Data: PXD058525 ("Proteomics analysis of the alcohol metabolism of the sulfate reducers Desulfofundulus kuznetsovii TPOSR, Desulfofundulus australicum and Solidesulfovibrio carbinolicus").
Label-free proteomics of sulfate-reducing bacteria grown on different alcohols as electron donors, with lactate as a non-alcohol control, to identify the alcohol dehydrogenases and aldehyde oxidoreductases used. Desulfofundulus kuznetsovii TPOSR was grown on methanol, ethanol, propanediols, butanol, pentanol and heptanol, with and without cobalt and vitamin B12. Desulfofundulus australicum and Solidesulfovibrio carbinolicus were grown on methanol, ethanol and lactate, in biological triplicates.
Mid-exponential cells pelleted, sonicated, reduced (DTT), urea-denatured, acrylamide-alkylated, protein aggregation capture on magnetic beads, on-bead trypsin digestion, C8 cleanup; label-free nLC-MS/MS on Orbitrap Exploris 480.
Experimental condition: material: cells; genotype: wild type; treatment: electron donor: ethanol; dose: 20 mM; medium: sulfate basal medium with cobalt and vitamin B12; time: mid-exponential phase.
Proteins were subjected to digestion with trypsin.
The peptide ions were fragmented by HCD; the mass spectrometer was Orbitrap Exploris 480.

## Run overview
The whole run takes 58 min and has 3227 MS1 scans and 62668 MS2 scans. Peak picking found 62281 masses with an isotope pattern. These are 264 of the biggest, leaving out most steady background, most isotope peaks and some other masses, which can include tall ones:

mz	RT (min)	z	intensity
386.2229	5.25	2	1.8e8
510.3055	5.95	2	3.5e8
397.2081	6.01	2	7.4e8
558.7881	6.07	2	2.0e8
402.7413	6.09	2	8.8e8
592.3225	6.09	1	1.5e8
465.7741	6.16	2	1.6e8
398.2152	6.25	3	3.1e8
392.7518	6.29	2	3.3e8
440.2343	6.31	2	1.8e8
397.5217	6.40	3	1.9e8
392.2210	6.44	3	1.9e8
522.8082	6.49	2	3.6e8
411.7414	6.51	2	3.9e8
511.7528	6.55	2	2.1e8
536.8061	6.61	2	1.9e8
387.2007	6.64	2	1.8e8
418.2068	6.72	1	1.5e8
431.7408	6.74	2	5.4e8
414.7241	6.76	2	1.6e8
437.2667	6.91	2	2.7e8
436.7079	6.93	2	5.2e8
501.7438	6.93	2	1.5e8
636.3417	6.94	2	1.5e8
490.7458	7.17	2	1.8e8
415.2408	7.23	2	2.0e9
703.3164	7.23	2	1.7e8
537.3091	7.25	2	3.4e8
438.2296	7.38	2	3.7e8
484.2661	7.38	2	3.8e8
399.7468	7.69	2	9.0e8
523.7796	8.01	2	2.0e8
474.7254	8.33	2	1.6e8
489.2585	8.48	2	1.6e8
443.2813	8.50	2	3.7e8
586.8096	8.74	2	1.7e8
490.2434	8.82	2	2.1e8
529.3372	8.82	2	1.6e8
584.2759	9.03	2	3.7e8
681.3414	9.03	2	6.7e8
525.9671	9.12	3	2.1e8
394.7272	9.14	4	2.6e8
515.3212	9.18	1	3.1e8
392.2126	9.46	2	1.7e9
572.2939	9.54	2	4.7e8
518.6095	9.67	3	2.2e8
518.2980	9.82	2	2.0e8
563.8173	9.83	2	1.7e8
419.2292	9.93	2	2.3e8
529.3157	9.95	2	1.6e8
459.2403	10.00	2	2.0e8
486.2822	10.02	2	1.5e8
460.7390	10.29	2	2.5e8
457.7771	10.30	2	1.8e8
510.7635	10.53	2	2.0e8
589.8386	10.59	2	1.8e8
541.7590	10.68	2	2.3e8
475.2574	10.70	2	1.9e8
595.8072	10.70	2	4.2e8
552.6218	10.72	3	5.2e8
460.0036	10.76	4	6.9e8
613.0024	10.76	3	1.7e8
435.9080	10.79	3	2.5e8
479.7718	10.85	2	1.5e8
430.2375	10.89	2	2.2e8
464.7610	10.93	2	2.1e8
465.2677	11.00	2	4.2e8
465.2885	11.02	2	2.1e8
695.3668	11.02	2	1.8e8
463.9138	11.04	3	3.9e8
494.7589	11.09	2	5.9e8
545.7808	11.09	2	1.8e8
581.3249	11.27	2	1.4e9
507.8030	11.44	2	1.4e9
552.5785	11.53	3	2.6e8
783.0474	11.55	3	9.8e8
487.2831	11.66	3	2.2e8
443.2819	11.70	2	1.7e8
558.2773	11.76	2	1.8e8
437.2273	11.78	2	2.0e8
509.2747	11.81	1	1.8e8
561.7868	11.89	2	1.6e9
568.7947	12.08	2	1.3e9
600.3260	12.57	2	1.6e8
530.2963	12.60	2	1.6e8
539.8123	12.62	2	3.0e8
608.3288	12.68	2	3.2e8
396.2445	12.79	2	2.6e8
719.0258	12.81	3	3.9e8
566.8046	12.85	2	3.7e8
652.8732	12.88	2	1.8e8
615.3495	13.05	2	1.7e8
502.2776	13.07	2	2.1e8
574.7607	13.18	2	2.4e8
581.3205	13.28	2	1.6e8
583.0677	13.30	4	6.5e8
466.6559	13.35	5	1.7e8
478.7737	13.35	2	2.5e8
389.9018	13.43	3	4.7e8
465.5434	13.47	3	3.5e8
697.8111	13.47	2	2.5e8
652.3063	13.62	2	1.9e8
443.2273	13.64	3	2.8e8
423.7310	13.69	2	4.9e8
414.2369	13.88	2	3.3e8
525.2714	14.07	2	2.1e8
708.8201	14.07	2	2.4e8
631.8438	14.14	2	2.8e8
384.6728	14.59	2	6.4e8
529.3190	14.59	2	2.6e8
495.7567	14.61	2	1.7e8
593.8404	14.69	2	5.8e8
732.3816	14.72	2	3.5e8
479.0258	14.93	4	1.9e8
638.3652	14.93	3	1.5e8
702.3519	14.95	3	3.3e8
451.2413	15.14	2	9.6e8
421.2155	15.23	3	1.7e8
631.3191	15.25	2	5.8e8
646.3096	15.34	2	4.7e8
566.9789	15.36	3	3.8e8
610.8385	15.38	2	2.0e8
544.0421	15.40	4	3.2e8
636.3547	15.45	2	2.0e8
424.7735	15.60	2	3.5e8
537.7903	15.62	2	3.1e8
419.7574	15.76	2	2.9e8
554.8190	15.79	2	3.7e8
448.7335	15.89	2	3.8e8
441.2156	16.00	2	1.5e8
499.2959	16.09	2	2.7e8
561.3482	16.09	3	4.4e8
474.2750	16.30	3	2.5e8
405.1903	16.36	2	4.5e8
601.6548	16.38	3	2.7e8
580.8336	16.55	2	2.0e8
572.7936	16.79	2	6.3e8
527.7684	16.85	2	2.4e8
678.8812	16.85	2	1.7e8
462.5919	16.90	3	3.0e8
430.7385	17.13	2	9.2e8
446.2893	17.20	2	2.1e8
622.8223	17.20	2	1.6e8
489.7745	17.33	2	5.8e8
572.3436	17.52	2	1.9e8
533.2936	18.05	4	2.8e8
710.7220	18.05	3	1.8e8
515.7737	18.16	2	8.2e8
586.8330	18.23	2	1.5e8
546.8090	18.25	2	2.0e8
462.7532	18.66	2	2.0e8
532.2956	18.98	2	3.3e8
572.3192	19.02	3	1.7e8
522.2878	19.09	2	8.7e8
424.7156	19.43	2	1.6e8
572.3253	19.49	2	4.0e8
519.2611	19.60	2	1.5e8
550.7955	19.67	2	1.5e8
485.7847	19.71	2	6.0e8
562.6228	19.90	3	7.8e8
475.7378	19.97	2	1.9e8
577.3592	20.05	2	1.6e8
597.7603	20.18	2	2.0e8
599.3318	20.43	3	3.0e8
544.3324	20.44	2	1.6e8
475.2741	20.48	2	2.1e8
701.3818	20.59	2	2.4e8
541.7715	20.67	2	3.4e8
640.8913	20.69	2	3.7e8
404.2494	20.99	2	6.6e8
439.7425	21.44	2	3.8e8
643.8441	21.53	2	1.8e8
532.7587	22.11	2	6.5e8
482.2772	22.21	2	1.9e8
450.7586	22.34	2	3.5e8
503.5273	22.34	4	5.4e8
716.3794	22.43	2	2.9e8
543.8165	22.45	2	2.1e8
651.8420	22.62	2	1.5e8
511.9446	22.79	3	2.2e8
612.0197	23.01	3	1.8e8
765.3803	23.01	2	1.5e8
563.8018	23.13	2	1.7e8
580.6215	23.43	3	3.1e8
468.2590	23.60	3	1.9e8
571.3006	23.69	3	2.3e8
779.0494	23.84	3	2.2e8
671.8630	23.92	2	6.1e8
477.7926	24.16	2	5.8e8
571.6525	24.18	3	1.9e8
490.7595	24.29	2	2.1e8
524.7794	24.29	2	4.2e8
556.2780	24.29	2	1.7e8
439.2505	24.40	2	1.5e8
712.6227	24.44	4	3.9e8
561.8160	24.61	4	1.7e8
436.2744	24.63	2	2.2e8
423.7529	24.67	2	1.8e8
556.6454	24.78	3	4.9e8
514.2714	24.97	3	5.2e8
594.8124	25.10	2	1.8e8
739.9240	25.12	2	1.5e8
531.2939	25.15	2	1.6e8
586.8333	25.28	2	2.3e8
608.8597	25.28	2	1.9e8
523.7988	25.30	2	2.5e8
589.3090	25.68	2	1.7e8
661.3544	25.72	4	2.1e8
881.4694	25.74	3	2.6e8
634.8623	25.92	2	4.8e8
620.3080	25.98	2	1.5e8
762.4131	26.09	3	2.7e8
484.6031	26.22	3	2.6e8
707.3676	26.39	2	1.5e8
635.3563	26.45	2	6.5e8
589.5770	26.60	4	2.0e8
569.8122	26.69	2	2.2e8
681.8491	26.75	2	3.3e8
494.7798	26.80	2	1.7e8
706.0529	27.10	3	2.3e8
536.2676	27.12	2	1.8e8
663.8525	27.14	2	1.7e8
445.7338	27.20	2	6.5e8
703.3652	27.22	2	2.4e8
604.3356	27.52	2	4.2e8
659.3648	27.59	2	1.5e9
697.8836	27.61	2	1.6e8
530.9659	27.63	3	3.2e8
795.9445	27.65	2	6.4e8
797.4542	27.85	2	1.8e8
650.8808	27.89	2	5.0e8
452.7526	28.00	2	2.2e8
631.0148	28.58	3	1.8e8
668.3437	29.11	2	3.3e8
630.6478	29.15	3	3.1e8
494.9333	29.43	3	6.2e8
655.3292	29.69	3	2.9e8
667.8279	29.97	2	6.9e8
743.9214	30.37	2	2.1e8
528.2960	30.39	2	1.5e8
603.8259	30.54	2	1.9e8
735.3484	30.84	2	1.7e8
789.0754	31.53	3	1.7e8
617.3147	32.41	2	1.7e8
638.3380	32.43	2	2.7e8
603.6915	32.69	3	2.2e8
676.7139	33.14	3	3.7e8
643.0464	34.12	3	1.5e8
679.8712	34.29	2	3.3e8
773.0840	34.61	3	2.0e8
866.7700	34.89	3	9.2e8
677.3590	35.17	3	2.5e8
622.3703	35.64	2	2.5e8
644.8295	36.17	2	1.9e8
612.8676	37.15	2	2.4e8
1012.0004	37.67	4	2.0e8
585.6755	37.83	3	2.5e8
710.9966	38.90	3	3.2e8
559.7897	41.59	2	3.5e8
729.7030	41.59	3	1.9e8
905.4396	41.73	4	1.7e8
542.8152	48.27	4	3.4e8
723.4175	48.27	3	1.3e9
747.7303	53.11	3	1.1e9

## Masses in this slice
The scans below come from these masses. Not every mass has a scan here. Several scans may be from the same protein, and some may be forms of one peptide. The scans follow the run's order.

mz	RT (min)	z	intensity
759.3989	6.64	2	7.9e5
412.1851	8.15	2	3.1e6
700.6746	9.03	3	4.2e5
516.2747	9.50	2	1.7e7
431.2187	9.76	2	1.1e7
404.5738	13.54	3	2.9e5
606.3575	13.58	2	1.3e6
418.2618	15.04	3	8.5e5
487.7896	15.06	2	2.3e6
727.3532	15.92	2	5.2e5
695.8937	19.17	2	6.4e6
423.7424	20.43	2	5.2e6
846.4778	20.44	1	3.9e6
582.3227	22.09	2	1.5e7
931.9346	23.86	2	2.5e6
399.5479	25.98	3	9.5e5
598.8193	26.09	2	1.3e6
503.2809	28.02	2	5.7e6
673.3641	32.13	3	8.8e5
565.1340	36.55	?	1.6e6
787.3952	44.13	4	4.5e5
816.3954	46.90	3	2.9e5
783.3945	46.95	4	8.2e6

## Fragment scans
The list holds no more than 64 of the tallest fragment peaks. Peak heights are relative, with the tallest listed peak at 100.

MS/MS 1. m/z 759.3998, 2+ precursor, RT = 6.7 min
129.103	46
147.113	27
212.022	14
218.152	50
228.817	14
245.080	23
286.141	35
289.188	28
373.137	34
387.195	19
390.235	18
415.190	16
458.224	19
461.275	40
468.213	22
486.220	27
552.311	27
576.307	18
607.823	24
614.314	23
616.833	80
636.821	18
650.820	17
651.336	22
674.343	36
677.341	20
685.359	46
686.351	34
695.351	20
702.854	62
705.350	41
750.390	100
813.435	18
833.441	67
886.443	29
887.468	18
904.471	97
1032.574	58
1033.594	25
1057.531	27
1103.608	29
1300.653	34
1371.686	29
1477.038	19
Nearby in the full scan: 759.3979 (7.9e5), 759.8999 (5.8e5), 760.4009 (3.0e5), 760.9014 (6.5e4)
Interpretation: LGDEAKAKEDATAAK (99%)
From: Uncharacterized protein (C3Y92_09470, A0A4P6HQD8, Solidesulfovibrio carbinolicus)
Peak labels: 147.113 y1, 218.152 y2, 289.188 y3, 390.235 y4, 461.275 y5, 576.307 y6, 705.350 y7, 833.441 y8, 904.471 y9, 1032.574 y10, 1103.608 y11, 552.311 y11++, 616.833 y12++, 674.343 y13++, 702.854 y14++, 286.141 b3, 415.190 b4, 486.220 b5, 614.314 b6, 685.359 b7, 813.435 b8, 1057.531 b10, 1300.653 b13, 650.820 b13++, 1371.686 b14, 686.351 b14++, 129.103 y1-H2O, 887.468 y9-NH3, 607.823 y12-H2O++, 468.213 b5-H2O, 677.341 b14-H2O++, 458.224 a5, 750.390 p-H2O++, 245.080 internal-DE, 373.137 internal-GDEA

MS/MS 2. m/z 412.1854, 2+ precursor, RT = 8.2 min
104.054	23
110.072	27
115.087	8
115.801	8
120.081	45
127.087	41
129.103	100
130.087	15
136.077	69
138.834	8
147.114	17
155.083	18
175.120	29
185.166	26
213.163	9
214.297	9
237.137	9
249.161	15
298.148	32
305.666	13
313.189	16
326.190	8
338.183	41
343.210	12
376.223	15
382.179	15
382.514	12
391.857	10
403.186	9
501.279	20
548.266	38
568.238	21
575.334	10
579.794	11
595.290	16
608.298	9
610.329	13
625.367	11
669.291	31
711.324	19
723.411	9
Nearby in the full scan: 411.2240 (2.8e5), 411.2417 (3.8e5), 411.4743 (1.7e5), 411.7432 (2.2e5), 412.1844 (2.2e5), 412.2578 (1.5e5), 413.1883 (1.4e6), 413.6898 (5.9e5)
Interpretation: GPTDDYR (90%)
From: Uncharacterized protein (C3Y92_09470, A0A4P6HQD8, Solidesulfovibrio carbinolicus)
Peak labels: 175.120 y1, 338.183 y2, 568.238 y4, 669.291 y5, 155.083 b2, 127.087 a2, 403.186 p-H2O++, 136.077 immonium Y

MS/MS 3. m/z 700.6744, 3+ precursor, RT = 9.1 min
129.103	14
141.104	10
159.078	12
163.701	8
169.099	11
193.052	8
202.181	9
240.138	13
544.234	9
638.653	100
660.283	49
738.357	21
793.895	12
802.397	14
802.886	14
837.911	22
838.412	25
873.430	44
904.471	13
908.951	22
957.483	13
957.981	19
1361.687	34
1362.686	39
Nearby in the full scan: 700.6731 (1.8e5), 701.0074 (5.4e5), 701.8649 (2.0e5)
Interpretation: no peptide assigned

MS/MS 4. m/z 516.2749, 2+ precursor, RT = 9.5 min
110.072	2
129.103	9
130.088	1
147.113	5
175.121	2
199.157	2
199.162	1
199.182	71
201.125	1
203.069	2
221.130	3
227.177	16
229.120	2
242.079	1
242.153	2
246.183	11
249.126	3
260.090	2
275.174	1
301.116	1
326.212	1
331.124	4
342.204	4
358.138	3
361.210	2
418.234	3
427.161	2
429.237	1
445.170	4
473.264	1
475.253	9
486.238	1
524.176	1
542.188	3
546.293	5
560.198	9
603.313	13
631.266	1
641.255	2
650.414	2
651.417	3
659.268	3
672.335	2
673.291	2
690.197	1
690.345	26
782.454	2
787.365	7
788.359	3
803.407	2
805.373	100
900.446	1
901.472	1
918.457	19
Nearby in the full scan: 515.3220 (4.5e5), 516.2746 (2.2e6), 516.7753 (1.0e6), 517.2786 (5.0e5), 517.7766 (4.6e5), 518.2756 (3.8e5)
Interpretation: IIDSGAGGDVK (99%)
From: Uncharacterized protein (C3Y92_09470, A0A4P6HQD8, Solidesulfovibrio carbinolicus)
Peak labels: 147.113 y1, 246.183 y2, 361.210 y3, 418.234 y4, 475.253 y5, 546.293 y6, 603.313 y7, 690.345 y8, 805.373 y9, 918.457 y10, 227.177 b2, 342.204 b3, 429.237 b4, 129.103 y1-H2O, 130.088 y1-NH3, 672.335 y8-H2O, 787.365 y9-H2O, 900.446 y10-H2O, 199.182 a2, 201.125 internal-ID-CO, 203.069 internal-DS, 229.120 internal-ID, 242.079 internal-DSG-H2O, 260.090 internal-DSG, 301.116 internal-AGGD, 331.124 internal-DSGA

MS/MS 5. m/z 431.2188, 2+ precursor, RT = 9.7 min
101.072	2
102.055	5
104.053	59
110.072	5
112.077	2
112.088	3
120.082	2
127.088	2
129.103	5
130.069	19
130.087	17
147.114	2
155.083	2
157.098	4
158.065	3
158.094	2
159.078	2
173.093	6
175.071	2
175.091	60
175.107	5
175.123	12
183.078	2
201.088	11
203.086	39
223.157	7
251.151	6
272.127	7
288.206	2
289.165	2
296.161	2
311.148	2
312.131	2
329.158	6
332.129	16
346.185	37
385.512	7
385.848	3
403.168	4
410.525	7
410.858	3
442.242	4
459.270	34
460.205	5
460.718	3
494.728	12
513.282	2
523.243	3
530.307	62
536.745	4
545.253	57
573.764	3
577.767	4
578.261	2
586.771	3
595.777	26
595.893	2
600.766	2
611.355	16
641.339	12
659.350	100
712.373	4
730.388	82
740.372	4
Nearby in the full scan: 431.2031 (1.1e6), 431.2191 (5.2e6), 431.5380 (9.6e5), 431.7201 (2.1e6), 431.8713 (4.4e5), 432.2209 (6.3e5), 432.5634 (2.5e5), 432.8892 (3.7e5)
Interpretation: MAEALGNR (99%)
From: Uncharacterized protein (C3Y92_09470, A0A4P6HQD8, Solidesulfovibrio carbinolicus)
Peak labels: 289.165 y2, 346.185 y3, 459.270 y4, 530.307 y5, 659.350 y6, 730.388 y7, 203.086 b2, 332.129 b3, 403.168 b4, 158.094 y1-NH3, 329.158 y3-NH3, 442.242 y4-NH3, 513.282 y5-NH3, 641.339 y6-H2O, 712.373 y7-H2O, 175.091 a2, 173.093 internal-AE-CO, 183.078 internal-AE-H2O, 201.088 internal-AE, 272.127 internal-AEA, 102.055 immonium E, 104.053 immonium M, 112.088 immonium R-NH3

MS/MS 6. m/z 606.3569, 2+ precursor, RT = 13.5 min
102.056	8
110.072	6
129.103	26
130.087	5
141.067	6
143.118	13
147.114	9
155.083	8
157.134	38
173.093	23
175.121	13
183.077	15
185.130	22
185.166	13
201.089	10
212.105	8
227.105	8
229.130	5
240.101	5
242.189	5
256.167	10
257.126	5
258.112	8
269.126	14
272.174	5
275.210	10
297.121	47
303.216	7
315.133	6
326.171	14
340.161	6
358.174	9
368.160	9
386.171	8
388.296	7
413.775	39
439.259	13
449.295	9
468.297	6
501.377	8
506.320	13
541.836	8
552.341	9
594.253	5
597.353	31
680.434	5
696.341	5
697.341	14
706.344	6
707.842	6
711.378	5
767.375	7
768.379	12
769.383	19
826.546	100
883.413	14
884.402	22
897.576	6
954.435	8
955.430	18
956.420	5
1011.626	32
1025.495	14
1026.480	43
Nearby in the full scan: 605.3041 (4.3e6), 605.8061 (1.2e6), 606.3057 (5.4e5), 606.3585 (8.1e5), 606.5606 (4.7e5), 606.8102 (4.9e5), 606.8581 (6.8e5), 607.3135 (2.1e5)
Interpretation: EAGGAPEVILKK (99%)
From: Crp/Fnr family transcriptional regulator (C3Y92_13465, A0A4P6HN54, Solidesulfovibrio carbinolicus)
Peak labels: 147.114 y1, 275.210 y2, 388.296 y3, 501.377 y4, 826.546 y7, 413.775 y7++, 897.576 y8, 449.295 y8++, 1011.626 y10, 506.320 y10++, 541.836 y11++, 201.089 b2, 258.112 b3, 315.133 b4, 386.171 b5, 129.103 y1-H2O, 130.087 y1-NH3, 183.077 b2-H2O, 240.101 b3-H2O, 297.121 b4-H2O, 368.160 b5-H2O, 594.253 b7-H2O, 102.056 a1, 173.093 a2, 358.174 a5, 597.353 p-H2O++, 227.105 internal-PE, 242.189 internal-LK, 257.126 internal-AGGA, 326.171 internal-PEV, 439.259 internal-PEVI, 552.341 internal-PEVIL

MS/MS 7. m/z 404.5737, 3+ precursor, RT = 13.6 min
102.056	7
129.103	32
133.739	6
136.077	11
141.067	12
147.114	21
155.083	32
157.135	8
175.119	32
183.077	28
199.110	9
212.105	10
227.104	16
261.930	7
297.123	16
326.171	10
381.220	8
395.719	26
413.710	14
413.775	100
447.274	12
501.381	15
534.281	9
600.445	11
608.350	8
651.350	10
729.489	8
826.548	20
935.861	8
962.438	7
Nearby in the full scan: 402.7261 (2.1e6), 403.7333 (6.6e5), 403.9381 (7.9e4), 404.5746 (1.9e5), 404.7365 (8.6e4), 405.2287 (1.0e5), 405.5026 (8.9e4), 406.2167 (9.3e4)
Same neutral mass as scan 6, at another charge and at about the same time. The peaks in common include scan 6's y1, y4, y7 and y7++.
Interpretation: EAGGAPEVILKK (90%)
From: Crp/Fnr family transcriptional regulator (C3Y92_13465, A0A4P6HN54, Solidesulfovibrio carbinolicus)
Peak labels: 147.114 y1, 501.381 y4, 600.445 y5, 729.489 y6, 826.548 y7, 413.775 y7++, 129.103 y1-H2O, 183.077 b2-H2O, 297.123 b4-H2O, 102.056 a1, 199.110 internal-PE-CO, 227.104 internal-PE, 326.171 internal-PEV

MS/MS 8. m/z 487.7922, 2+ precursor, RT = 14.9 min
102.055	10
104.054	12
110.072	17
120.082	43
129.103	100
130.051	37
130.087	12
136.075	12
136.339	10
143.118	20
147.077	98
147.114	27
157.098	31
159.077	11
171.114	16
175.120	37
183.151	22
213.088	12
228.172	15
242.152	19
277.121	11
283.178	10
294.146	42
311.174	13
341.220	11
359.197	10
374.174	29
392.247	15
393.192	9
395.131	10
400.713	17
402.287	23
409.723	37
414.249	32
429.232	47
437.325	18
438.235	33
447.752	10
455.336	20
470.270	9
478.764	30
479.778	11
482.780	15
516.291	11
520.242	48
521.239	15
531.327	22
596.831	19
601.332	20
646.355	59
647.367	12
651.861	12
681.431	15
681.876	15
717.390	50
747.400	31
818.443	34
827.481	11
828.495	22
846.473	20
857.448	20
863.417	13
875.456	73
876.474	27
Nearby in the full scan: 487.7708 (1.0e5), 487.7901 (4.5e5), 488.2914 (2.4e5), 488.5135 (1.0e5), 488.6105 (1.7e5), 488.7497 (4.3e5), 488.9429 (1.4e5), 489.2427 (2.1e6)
Interpretation: KVKVPEFQ (99%)
From: Uncharacterized protein (C3Y92_09470, A0A4P6HQD8, Solidesulfovibrio carbinolicus)
Peak labels: 147.077 y1, 294.146 y2, 520.242 y4, 747.400 y6, 846.473 y7, 228.172 b2, 455.336 b4, 681.431 b6, 341.220 b6++, 828.495 b7, 130.051 y1-NH3, 277.121 y2-NH3, 437.325 b4-H2O, 374.174 internal-PEF, 102.055 immonium E, 120.082 immonium F

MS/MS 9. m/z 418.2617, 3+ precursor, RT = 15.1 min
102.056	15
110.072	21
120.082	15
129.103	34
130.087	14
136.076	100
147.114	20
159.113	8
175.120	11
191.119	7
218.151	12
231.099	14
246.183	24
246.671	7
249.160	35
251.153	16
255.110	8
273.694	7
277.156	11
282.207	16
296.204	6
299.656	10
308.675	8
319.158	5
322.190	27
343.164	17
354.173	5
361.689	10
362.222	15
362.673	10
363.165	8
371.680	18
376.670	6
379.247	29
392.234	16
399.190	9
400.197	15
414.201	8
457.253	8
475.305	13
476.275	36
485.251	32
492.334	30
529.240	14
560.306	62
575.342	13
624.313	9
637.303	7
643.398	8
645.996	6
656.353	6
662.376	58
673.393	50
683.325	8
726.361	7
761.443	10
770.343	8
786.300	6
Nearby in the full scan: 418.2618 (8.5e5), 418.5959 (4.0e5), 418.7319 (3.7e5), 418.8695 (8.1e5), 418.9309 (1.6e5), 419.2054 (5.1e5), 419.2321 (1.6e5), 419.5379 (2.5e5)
Interpretation: KLHLVSVTEVK (99%)
From: Crp/Fnr family transcriptional regulator (C3Y92_13465, A0A4P6HN54, Solidesulfovibrio carbinolicus)
Peak labels: 147.114 y1, 246.183 y2, 476.275 y4, 575.342 y5, 662.376 y6, 761.443 y7, 379.247 b3, 492.334 b4, 246.671 b4++, 296.204 b5++, 129.103 y1-H2O, 130.087 y1-NH3, 362.222 b3-NH3, 475.305 b4-NH3, 102.056 immonium E, 110.072 immonium H

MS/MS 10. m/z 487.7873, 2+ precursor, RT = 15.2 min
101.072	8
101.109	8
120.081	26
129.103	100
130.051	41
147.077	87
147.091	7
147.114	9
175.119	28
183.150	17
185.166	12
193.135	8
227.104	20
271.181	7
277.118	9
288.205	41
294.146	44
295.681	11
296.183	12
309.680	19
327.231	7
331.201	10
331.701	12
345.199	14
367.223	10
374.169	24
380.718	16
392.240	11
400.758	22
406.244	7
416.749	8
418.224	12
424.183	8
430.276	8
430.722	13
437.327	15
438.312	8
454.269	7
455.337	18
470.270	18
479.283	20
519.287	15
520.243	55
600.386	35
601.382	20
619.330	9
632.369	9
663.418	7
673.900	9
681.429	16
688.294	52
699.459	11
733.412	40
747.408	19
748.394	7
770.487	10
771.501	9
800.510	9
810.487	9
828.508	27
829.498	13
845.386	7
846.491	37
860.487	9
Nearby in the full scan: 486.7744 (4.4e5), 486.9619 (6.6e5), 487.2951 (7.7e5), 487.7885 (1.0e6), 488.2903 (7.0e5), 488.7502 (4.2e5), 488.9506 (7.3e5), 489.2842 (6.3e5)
Same precursor as scan 8 and at about the same time. The peaks in common include that scan's b4, b6, b7, y1, y2, y4 and y6.
Interpretation: KVKVPEFQ (90%)
From: Uncharacterized protein (C3Y92_09470, A0A4P6HQD8, Solidesulfovibrio carbinolicus)
Peak labels: 147.077 y1, 294.146 y2, 520.243 y4, 747.408 y6, 455.337 b4, 681.429 b6, 828.508 b7, 130.051 y1-NH3, 277.118 y2-NH3, 437.327 b4-H2O, 438.312 b4-NH3, 663.418 b6-H2O, 810.487 b7-H2O, 406.244 b7-NH3++, 101.109 a1, 800.510 a7, 454.269 internal-KVPE, 101.072 immonium Q, 120.081 immonium F

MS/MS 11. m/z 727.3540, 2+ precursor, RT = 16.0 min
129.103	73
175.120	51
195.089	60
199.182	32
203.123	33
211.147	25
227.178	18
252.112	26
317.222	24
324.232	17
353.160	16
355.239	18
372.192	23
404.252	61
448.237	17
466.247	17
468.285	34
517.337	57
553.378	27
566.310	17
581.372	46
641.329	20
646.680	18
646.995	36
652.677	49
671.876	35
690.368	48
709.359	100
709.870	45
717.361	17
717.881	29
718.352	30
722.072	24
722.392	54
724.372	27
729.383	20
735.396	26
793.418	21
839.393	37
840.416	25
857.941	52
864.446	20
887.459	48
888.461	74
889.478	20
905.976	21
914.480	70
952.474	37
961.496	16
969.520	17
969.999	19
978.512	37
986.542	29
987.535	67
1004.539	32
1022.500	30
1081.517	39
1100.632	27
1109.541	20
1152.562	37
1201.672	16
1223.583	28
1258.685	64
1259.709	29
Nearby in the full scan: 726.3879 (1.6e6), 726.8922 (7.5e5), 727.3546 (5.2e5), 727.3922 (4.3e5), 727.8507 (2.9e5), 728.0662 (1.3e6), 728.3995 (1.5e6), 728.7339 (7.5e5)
Interpretation: GDKAELDYAEVSR as its M+1 isotope (90%)
From: Crp/Fnr family transcriptional regulator (C3Y92_13465, A0A4P6HN54, Solidesulfovibrio carbinolicus)
Peak labels: 175.120 y1, 724.372 y6, 839.393 y7, 952.474 y8, 1081.517 y9, 1152.562 y10, 372.192 b4, 718.352 p-NH3++

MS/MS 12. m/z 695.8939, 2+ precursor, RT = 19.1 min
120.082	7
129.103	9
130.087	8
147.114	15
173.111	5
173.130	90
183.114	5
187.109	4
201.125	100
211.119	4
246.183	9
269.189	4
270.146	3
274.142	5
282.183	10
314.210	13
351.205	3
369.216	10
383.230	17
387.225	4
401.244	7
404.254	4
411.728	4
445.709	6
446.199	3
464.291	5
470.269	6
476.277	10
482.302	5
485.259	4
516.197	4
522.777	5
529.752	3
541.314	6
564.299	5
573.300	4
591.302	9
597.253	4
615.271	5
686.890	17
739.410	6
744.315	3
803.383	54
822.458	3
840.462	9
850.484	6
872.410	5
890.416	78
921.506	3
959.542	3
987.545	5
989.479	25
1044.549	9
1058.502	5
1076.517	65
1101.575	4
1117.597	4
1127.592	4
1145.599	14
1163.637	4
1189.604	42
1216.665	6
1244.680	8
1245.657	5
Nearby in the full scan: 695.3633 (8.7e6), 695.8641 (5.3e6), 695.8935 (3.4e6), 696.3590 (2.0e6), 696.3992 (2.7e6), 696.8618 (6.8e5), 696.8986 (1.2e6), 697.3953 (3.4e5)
Interpretation: ARLEAPTTFGTVK (99%)
From: Iron-sulfur cluster assembly scaffold protein (C3Y92_04260, A0A4P6HI67, Solidesulfovibrio carbinolicus)
Peak labels: 147.114 y1, 246.183 y2, 404.254 y4, 850.484 y8, 921.506 y9, 1163.637 y11, 470.269 b4, 541.314 b5, 739.410 b7, 840.462 b8, 987.545 b9, 1044.549 b10, 522.777 b10++, 1145.599 b11, 573.300 b11++, 1244.680 b12, 129.103 y1-H2O, 130.087 y1-NH3, 387.225 y4-NH3, 211.119 b2-NH3, 822.458 b8-H2O, 411.728 b8-H2O++, 485.259 b9-H2O++, 1127.592 b11-H2O, 564.299 b11-H2O++, 959.542 a9, 686.890 p-H2O++, 270.146 internal-APT, 120.082 immonium F
Probable co-eluting peptide: TVISVSPDDTVEK, 2+, precursor 695.36. Ions: 201.125 b2, 314.210 b3, 401.244 b4, 476.277 y4, 591.302 y5, 803.383 y7, 890.416 y8, 989.479 y9, 1076.517 y10, 1189.604 y11

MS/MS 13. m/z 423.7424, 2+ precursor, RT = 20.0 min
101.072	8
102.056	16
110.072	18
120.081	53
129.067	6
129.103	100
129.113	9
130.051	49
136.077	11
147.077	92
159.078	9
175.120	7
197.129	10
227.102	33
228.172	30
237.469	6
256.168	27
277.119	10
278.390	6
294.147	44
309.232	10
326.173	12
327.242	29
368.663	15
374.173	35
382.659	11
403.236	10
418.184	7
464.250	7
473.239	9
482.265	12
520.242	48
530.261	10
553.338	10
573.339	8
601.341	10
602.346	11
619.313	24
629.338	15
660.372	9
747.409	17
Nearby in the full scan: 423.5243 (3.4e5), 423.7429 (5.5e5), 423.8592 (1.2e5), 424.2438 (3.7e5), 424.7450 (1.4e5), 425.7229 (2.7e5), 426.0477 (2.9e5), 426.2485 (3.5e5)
Compared with scan 10, the neutral mass is about 128.09 Da lighter. The peaks in common include scan 10's y1, y2, y4 and y6. Moved by the same mass: that scan's b4 to 327.242 (b3 here), b6 to 553.338 (b5 here).
Interpretation: VKVPEFQ (99%)
From: Uncharacterized protein (C3Y92_09470, A0A4P6HQD8, Solidesulfovibrio carbinolicus)
Peak labels: 147.077 y1, 294.147 y2, 520.242 y4, 619.313 y5, 747.409 y6, 228.172 b2, 327.242 b3, 553.338 b5, 129.067 y1-H2O, 130.051 y1-NH3, 277.119 y2-NH3, 309.232 b3-H2O, 197.129 internal-VP, 227.102 internal-PE, 326.173 internal-VPE, 374.173 internal-PEF, 473.239 internal-VPEF, 101.072 immonium Q, 102.056 immonium E, 120.081 immonium F

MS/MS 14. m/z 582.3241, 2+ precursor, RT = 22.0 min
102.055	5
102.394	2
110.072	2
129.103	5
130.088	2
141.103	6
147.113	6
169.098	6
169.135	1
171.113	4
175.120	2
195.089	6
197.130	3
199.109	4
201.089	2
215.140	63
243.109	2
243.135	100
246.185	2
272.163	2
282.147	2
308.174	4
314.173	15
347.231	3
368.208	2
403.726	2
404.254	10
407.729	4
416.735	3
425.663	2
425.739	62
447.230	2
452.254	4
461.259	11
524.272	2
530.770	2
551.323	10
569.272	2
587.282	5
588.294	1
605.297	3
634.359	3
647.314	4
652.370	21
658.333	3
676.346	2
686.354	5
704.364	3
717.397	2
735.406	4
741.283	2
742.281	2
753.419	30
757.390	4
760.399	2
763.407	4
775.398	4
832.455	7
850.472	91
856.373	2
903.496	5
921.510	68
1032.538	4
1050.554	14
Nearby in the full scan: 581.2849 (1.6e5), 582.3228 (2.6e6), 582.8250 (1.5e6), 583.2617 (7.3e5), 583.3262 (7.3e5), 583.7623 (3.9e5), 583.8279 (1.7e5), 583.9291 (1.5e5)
Compared with scan 12, the neutral mass is about 227.14 Da lighter. Shared peaks include scan 12's y1, y2, y4, y8 and y9. Moved by the same mass: scan 12's b4 to 243.135 (b2 here), b5 to 314.173 (b3 here), b9 to 760.399 (b7 here).
Interpretation: LEAPTTFGTVK (99%)
From: Iron-sulfur cluster assembly scaffold protein (C3Y92_04260, A0A4P6HI67, Solidesulfovibrio carbinolicus)
Peak labels: 147.113 y1, 246.185 y2, 347.231 y3, 404.254 y4, 551.323 y5, 652.370 y6, 753.419 y7, 850.472 y8, 425.739 y8++, 921.510 y9, 461.259 y9++, 1050.554 y10, 243.135 b2, 314.173 b3, 760.399 b7, 129.103 y1-H2O, 130.088 y1-NH3, 634.359 y6-H2O, 735.406 y7-H2O, 368.208 y7-H2O++, 832.455 y8-H2O, 416.735 y8-H2O++, 903.496 y9-H2O, 452.254 y9-H2O++, 1032.538 y10-H2O, 215.140 a2, 141.103 internal-AP-CO, 169.098 internal-AP, 171.113 internal-PT-CO, 199.109 internal-PT, 201.089 internal-EA, 447.230 internal-PTTF, 605.297 internal-PTTFGT, 102.055 immonium E

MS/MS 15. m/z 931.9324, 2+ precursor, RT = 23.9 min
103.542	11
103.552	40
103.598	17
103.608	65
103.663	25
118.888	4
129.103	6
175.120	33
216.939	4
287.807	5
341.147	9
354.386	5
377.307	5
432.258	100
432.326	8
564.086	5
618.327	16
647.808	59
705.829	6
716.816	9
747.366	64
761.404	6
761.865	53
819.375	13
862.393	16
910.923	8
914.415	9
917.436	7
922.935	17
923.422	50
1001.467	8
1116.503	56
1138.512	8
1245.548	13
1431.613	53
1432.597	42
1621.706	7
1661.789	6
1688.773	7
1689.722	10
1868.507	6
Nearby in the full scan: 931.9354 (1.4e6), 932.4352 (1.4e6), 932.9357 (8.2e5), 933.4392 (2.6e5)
Interpretation: PQDIDRFEDEADSAVR (99%)
From: Crp/Fnr family transcriptional regulator (C3Y92_13465, A0A4P6HN54, Solidesulfovibrio carbinolicus)
Peak labels: 175.120 y1, 432.258 y4, 618.327 y6, 747.366 y7, 862.393 y8, 1138.512 y10, 647.808 y11++, 761.865 y13++, 819.375 y14++, 341.147 b3, 1001.467 b8, 1116.503 b9, 1245.548 b10, 1431.613 b12, 922.935 p-H2O++, 923.422 p-NH3++

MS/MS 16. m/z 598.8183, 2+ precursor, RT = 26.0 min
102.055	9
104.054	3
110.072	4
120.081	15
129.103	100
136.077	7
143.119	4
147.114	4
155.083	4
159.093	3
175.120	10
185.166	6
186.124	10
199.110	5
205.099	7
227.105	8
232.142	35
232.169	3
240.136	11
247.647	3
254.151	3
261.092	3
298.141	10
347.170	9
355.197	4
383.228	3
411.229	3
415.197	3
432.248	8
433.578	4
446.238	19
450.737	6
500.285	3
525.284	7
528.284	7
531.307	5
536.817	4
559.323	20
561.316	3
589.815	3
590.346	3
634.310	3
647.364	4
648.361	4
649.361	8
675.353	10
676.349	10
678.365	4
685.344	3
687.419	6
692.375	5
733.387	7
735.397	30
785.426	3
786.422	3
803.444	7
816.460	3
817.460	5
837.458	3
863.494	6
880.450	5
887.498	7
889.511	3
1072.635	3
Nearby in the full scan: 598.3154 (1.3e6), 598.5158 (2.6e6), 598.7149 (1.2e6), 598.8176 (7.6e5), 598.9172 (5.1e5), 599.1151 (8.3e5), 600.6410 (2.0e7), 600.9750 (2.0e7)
Interpretation: FGEKGFAVWR (99%)
From: Iron-sulfur cluster assembly scaffold protein (C3Y92_04260, A0A4P6HI67, Solidesulfovibrio carbinolicus)
Peak labels: 175.120 y1, 531.307 y4, 735.397 y6, 863.494 y7, 432.248 y7++, 525.284 y9++, 205.099 b2, 589.815 p-H2O++, 102.055 immonium E, 120.081 immonium F, 159.093 immonium W

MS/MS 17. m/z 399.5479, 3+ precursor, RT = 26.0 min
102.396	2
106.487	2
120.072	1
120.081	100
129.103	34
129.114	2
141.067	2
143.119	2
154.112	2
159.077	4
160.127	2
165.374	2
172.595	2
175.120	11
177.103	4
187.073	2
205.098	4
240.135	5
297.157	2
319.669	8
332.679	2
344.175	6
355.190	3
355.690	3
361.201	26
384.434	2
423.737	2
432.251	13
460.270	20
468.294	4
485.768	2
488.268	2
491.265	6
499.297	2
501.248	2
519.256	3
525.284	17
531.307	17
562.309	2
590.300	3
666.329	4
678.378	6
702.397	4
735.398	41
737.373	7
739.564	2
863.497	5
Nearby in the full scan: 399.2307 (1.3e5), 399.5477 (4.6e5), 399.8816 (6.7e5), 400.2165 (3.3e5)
Same neutral mass as scan 16, in a different charge state and at about the same time. Shared peaks include that scan's b2, y1, y4, y6, y7, y7++ and y9++.
Interpretation: FGEKGFAVWR (99%)
From: Iron-sulfur cluster assembly scaffold protein (C3Y92_04260, A0A4P6HI67, Solidesulfovibrio carbinolicus)
Peak labels: 175.120 y1, 361.201 y2, 460.270 y3, 531.307 y4, 678.378 y5, 735.398 y6, 863.497 y7, 432.251 y7++, 525.284 y9++, 205.098 b2, 519.256 b5, 666.329 b6, 737.373 b7, 344.175 y2-NH3, 423.737 y7-NH3++, 501.248 b5-H2O, 177.103 a2, 491.265 a5, 159.077 internal-GE-CO, 187.073 internal-GE, 120.081 immonium F, 129.114 immonium R

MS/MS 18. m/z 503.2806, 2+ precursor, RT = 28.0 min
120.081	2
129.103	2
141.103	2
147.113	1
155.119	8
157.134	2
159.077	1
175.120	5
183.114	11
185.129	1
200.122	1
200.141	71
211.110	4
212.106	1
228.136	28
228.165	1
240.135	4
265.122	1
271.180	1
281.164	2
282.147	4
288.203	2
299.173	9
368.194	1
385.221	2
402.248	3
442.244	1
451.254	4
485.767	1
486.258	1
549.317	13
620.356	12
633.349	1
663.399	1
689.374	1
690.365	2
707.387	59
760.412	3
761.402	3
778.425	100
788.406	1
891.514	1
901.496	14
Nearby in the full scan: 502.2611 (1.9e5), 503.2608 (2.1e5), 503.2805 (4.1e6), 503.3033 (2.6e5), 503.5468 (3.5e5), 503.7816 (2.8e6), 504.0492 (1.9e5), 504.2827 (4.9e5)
Interpretation: NLASAFNLR (99%)
From: Uncharacterized protein (C3Y92_09470, A0A4P6HQD8, Solidesulfovibrio carbinolicus)
Peak labels: 175.120 y1, 288.203 y2, 402.248 y3, 549.317 y4, 620.356 y5, 707.387 y6, 778.425 y7, 891.514 y8, 228.136 b2, 299.173 b3, 385.221 y3-NH3, 689.374 y6-H2O, 690.365 y6-NH3, 760.412 y7-H2O, 761.402 y7-NH3, 211.110 b2-NH3, 281.164 b3-H2O, 282.147 b3-NH3, 368.194 b4-H2O, 200.141 a2, 271.180 a3, 157.134 internal-LA-CO, 159.077 internal-AS, 185.129 internal-LA, 120.081 immonium F

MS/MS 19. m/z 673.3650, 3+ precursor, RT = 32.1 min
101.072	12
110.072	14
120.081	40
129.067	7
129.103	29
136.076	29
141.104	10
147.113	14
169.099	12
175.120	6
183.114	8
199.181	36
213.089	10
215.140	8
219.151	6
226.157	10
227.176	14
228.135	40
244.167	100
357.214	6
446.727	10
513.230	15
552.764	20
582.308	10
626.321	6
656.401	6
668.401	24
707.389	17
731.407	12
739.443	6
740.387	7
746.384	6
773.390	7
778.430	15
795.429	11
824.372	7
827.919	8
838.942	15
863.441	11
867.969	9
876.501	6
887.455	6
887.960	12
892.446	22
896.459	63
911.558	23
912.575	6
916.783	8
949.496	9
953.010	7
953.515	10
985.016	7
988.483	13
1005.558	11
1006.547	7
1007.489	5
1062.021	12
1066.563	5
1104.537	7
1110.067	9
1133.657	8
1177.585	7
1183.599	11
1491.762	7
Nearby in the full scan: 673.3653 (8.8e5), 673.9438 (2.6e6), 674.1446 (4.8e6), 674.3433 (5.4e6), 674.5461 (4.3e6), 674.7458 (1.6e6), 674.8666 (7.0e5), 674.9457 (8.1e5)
Against scan 18, the neutral mass is about 1012.53 Da heavier. Shared peaks include scan 18's y1, y6 and y7.
Interpretation: IIDSGAGGDVKNLASAFNLR (99%)
From: Uncharacterized protein (C3Y92_09470, A0A4P6HQD8, Solidesulfovibrio carbinolicus)
Peak labels: 175.120 y1, 707.389 y6, 778.430 y7, 1005.558 y9, 1133.657 y10, 731.407 y14++, 795.429 y16++, 838.942 y17++, 896.459 y18++, 953.010 y19++, 227.176 b2, 887.455 y18-H2O++, 887.960 y18-NH3++, 199.181 a2, 120.081 immonium F, 953.515 y19++ isotope

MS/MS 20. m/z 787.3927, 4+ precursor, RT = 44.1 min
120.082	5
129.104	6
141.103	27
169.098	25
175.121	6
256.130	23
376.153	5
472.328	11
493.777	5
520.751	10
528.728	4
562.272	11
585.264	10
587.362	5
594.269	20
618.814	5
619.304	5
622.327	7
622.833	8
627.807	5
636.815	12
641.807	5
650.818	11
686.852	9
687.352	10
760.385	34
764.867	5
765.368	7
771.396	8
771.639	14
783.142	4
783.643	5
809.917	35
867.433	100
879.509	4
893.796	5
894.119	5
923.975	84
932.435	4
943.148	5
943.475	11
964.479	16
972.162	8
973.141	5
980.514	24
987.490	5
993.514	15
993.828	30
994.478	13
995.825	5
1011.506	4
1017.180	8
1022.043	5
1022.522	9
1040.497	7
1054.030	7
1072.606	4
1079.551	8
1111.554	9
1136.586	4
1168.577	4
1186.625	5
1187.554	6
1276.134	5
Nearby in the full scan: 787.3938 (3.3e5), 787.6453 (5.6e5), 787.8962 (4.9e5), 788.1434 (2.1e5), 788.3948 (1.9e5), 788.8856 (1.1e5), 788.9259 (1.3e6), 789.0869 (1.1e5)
Interpretation: PASPDKDTLDM[Oxidation]LLDVFEQEQRDDLIAR (99%)
From: Iron-sulfur cluster assembly scaffold protein (C3Y92_04260, A0A4P6HI67, Solidesulfovibrio carbinolicus)
Peak labels: 175.121 y1, 472.328 y4, 587.362 y5, 493.777 y8++, 622.327 y10++, 686.852 y11++, 760.385 y12++, 809.917 y13++, 867.433 y14++, 923.975 y15++, 980.514 y16++, 1054.030 y17++, 1111.554 y18++, 1276.134 y21++, 893.796 y22+++, 964.479 y24+++, 1017.180 y26+++, 169.098 b2, 256.130 b3, 1040.497 b10, 520.751 b10++, 594.269 b11++, 650.818 b12++, 764.867 b14++, 1022.043 y17-CH4SO++, 1079.551 y18-CH4SO++, 585.264 b11-H2O++, 641.807 b12-H2O++, 141.103 a2, 771.396 p-CH4SO++++, 783.142 p-NH3++++, 120.082 immonium F, 622.833 y10++ isotope, 687.352 y11++ isotope, 765.368 b14++ isotope

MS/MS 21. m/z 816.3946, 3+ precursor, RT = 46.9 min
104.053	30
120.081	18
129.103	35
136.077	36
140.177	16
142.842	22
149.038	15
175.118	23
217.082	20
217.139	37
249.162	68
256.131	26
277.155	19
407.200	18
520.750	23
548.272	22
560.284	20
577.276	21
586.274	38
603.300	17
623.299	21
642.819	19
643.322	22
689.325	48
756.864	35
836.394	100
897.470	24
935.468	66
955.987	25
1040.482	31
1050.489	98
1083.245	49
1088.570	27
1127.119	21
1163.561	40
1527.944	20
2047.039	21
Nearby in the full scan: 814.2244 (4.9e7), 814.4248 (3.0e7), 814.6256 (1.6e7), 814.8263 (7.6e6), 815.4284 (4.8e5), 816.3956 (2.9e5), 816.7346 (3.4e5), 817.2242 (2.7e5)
Against scan 20, this peptide measures about 699.38 Da lighter. Recurring here: scan 20's b3, b10, b10++ and y1.
Interpretation: PASPDKDTLDMLLDVFEQEQR (90%)
From: Iron-sulfur cluster assembly scaffold protein (C3Y92_04260, A0A4P6HI67, Solidesulfovibrio carbinolicus)
Peak labels: 175.118 y1, 560.284 y4, 689.325 y5, 836.394 y6, 935.468 y7, 1050.489 y8, 1163.561 y9, 256.131 b3, 1040.482 b10, 520.750 b10++, 586.274 b11++, 642.819 b12++, 756.864 b14++, 577.276 b11-H2O++, 217.082 internal-DT, 104.053 immonium M, 120.081 immonium F, 643.322 b12++ isotope

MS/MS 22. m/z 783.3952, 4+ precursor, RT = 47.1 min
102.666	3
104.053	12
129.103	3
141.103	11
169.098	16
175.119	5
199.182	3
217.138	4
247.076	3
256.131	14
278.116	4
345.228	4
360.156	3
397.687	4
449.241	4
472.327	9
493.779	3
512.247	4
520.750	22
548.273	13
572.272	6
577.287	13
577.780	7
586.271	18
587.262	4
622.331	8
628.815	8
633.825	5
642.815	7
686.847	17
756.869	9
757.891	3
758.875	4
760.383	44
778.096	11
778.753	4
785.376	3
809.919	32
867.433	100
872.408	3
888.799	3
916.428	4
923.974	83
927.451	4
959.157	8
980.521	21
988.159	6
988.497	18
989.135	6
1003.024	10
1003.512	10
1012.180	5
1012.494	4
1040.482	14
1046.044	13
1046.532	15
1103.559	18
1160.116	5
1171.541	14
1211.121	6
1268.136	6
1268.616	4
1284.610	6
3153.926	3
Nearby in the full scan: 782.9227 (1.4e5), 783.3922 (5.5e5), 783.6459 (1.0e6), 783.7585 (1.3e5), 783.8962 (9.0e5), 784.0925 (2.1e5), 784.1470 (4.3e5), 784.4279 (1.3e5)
Relative to scan 20, the neutral mass is about 15.99 Da lighter. Recurring here: that scan's y8++, y10++, y11++, y12++, y13++, y14++, y15++ and y16++. Moved by the same mass, divided by the ion's charge: scan 20's b11++ to 586.271, b12++ to 642.815, b14++ to 756.869, y17++ to 1046.044, y18++ to 1103.559.
Interpretation: PASPDKDTLDMLLDVFEQEQRDDLIAR (99%)
From: Iron-sulfur cluster assembly scaffold protein (C3Y92_04260, A0A4P6HI67, Solidesulfovibrio carbinolicus)
Peak labels: 175.119 y1, 472.327 y4, 493.779 y8++, 622.331 y10++, 686.847 y11++, 760.383 y12++, 809.919 y13++, 867.433 y14++, 923.974 y15++, 980.521 y16++, 1046.044 y17++, 1103.559 y18++, 1160.116 y19++, 1268.136 y21++, 959.157 y24+++, 988.159 y25+++, 169.098 b2, 256.131 b3, 1040.482 b10, 520.750 b10++, 1171.541 b11, 586.271 b11++, 1284.610 b12, 642.815 b12++, 756.869 b14++, 397.687 b8-H2O++, 512.247 b10-NH3++, 141.103 a2, 247.076 internal-DM, 104.053 immonium M, 988.497 y25+++ isotope

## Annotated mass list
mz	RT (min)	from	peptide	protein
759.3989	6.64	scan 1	LGDEAKAKEDATAAK	Uncharacterized protein (A0A4P6HQD8)
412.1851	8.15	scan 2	GPTDDYR	Uncharacterized protein (A0A4P6HQD8)
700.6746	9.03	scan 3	not assigned	-
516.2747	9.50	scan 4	IIDSGAGGDVK	Uncharacterized protein (A0A4P6HQD8)
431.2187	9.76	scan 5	MAEALGNR	Uncharacterized protein (A0A4P6HQD8)
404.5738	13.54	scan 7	EAGGAPEVILKK	Crp/Fnr family transcriptional regulator (A0A4P6HN54)
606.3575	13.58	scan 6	EAGGAPEVILKK	Crp/Fnr family transcriptional regulator (A0A4P6HN54)
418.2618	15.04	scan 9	KLHLVSVTEVK	Crp/Fnr family transcriptional regulator (A0A4P6HN54)
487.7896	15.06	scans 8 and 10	KVKVPEFQ	Uncharacterized protein (A0A4P6HQD8)
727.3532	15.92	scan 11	GDKAELDYAEVSR as its M+1 isotope	Crp/Fnr family transcriptional regulator (A0A4P6HN54)
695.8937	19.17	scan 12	ARLEAPTTFGTVK	Iron-sulfur cluster assembly scaffold protein (A0A4P6HI67)
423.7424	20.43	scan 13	VKVPEFQ	Uncharacterized protein (A0A4P6HQD8)
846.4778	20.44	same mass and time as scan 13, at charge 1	VKVPEFQ	Uncharacterized protein (A0A4P6HQD8)
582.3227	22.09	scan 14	LEAPTTFGTVK	Iron-sulfur cluster assembly scaffold protein (A0A4P6HI67)
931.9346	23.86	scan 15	PQDIDRFEDEADSAVR	Crp/Fnr family transcriptional regulator (A0A4P6HN54)
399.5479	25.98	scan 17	FGEKGFAVWR	Iron-sulfur cluster assembly scaffold protein (A0A4P6HI67)
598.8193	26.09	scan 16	FGEKGFAVWR	Iron-sulfur cluster assembly scaffold protein (A0A4P6HI67)
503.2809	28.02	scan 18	NLASAFNLR	Uncharacterized protein (A0A4P6HQD8)
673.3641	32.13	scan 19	IIDSGAGGDVKNLASAFNLR	Uncharacterized protein (A0A4P6HQD8)
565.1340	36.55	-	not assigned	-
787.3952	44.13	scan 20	PASPDKDTLDM[Oxidation]LLDVFEQEQRDDLIAR	Iron-sulfur cluster assembly scaffold protein (A0A4P6HI67)
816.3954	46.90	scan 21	PASPDKDTLDMLLDVFEQEQR	Iron-sulfur cluster assembly scaffold protein (A0A4P6HI67)
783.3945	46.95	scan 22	PASPDKDTLDMLLDVFEQEQRDDLIAR	Iron-sulfur cluster assembly scaffold protein (A0A4P6HI67)

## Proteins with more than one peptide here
- Scans 1, 2, 4, 5, 8, 10, 13, 18 and 19: 8 peptides of Uncharacterized protein (C3Y92_09470, A0A4P6HQD8, Solidesulfovibrio carbinolicus). These scans cover residues 25-31, 52-71, 98-105, 112-126 and 131-138 of its 138 residues.
- Scans 6, 7, 9, 11 and 15: 4 peptides of Crp/Fnr family transcriptional regulator (C3Y92_13465, A0A4P6HN54, Solidesulfovibrio carbinolicus). These scans cover residues 2-17, 151-163, 185-195 and 259-270 of its 400 residues.
- Scans 12, 14, 16, 17, 20, 21 and 22: 5 peptides of Iron-sulfur cluster assembly scaffold protein (C3Y92_04260, A0A4P6HI67, Solidesulfovibrio carbinolicus). These scans cover residues 2-38 and 44-56 of its 164 residues.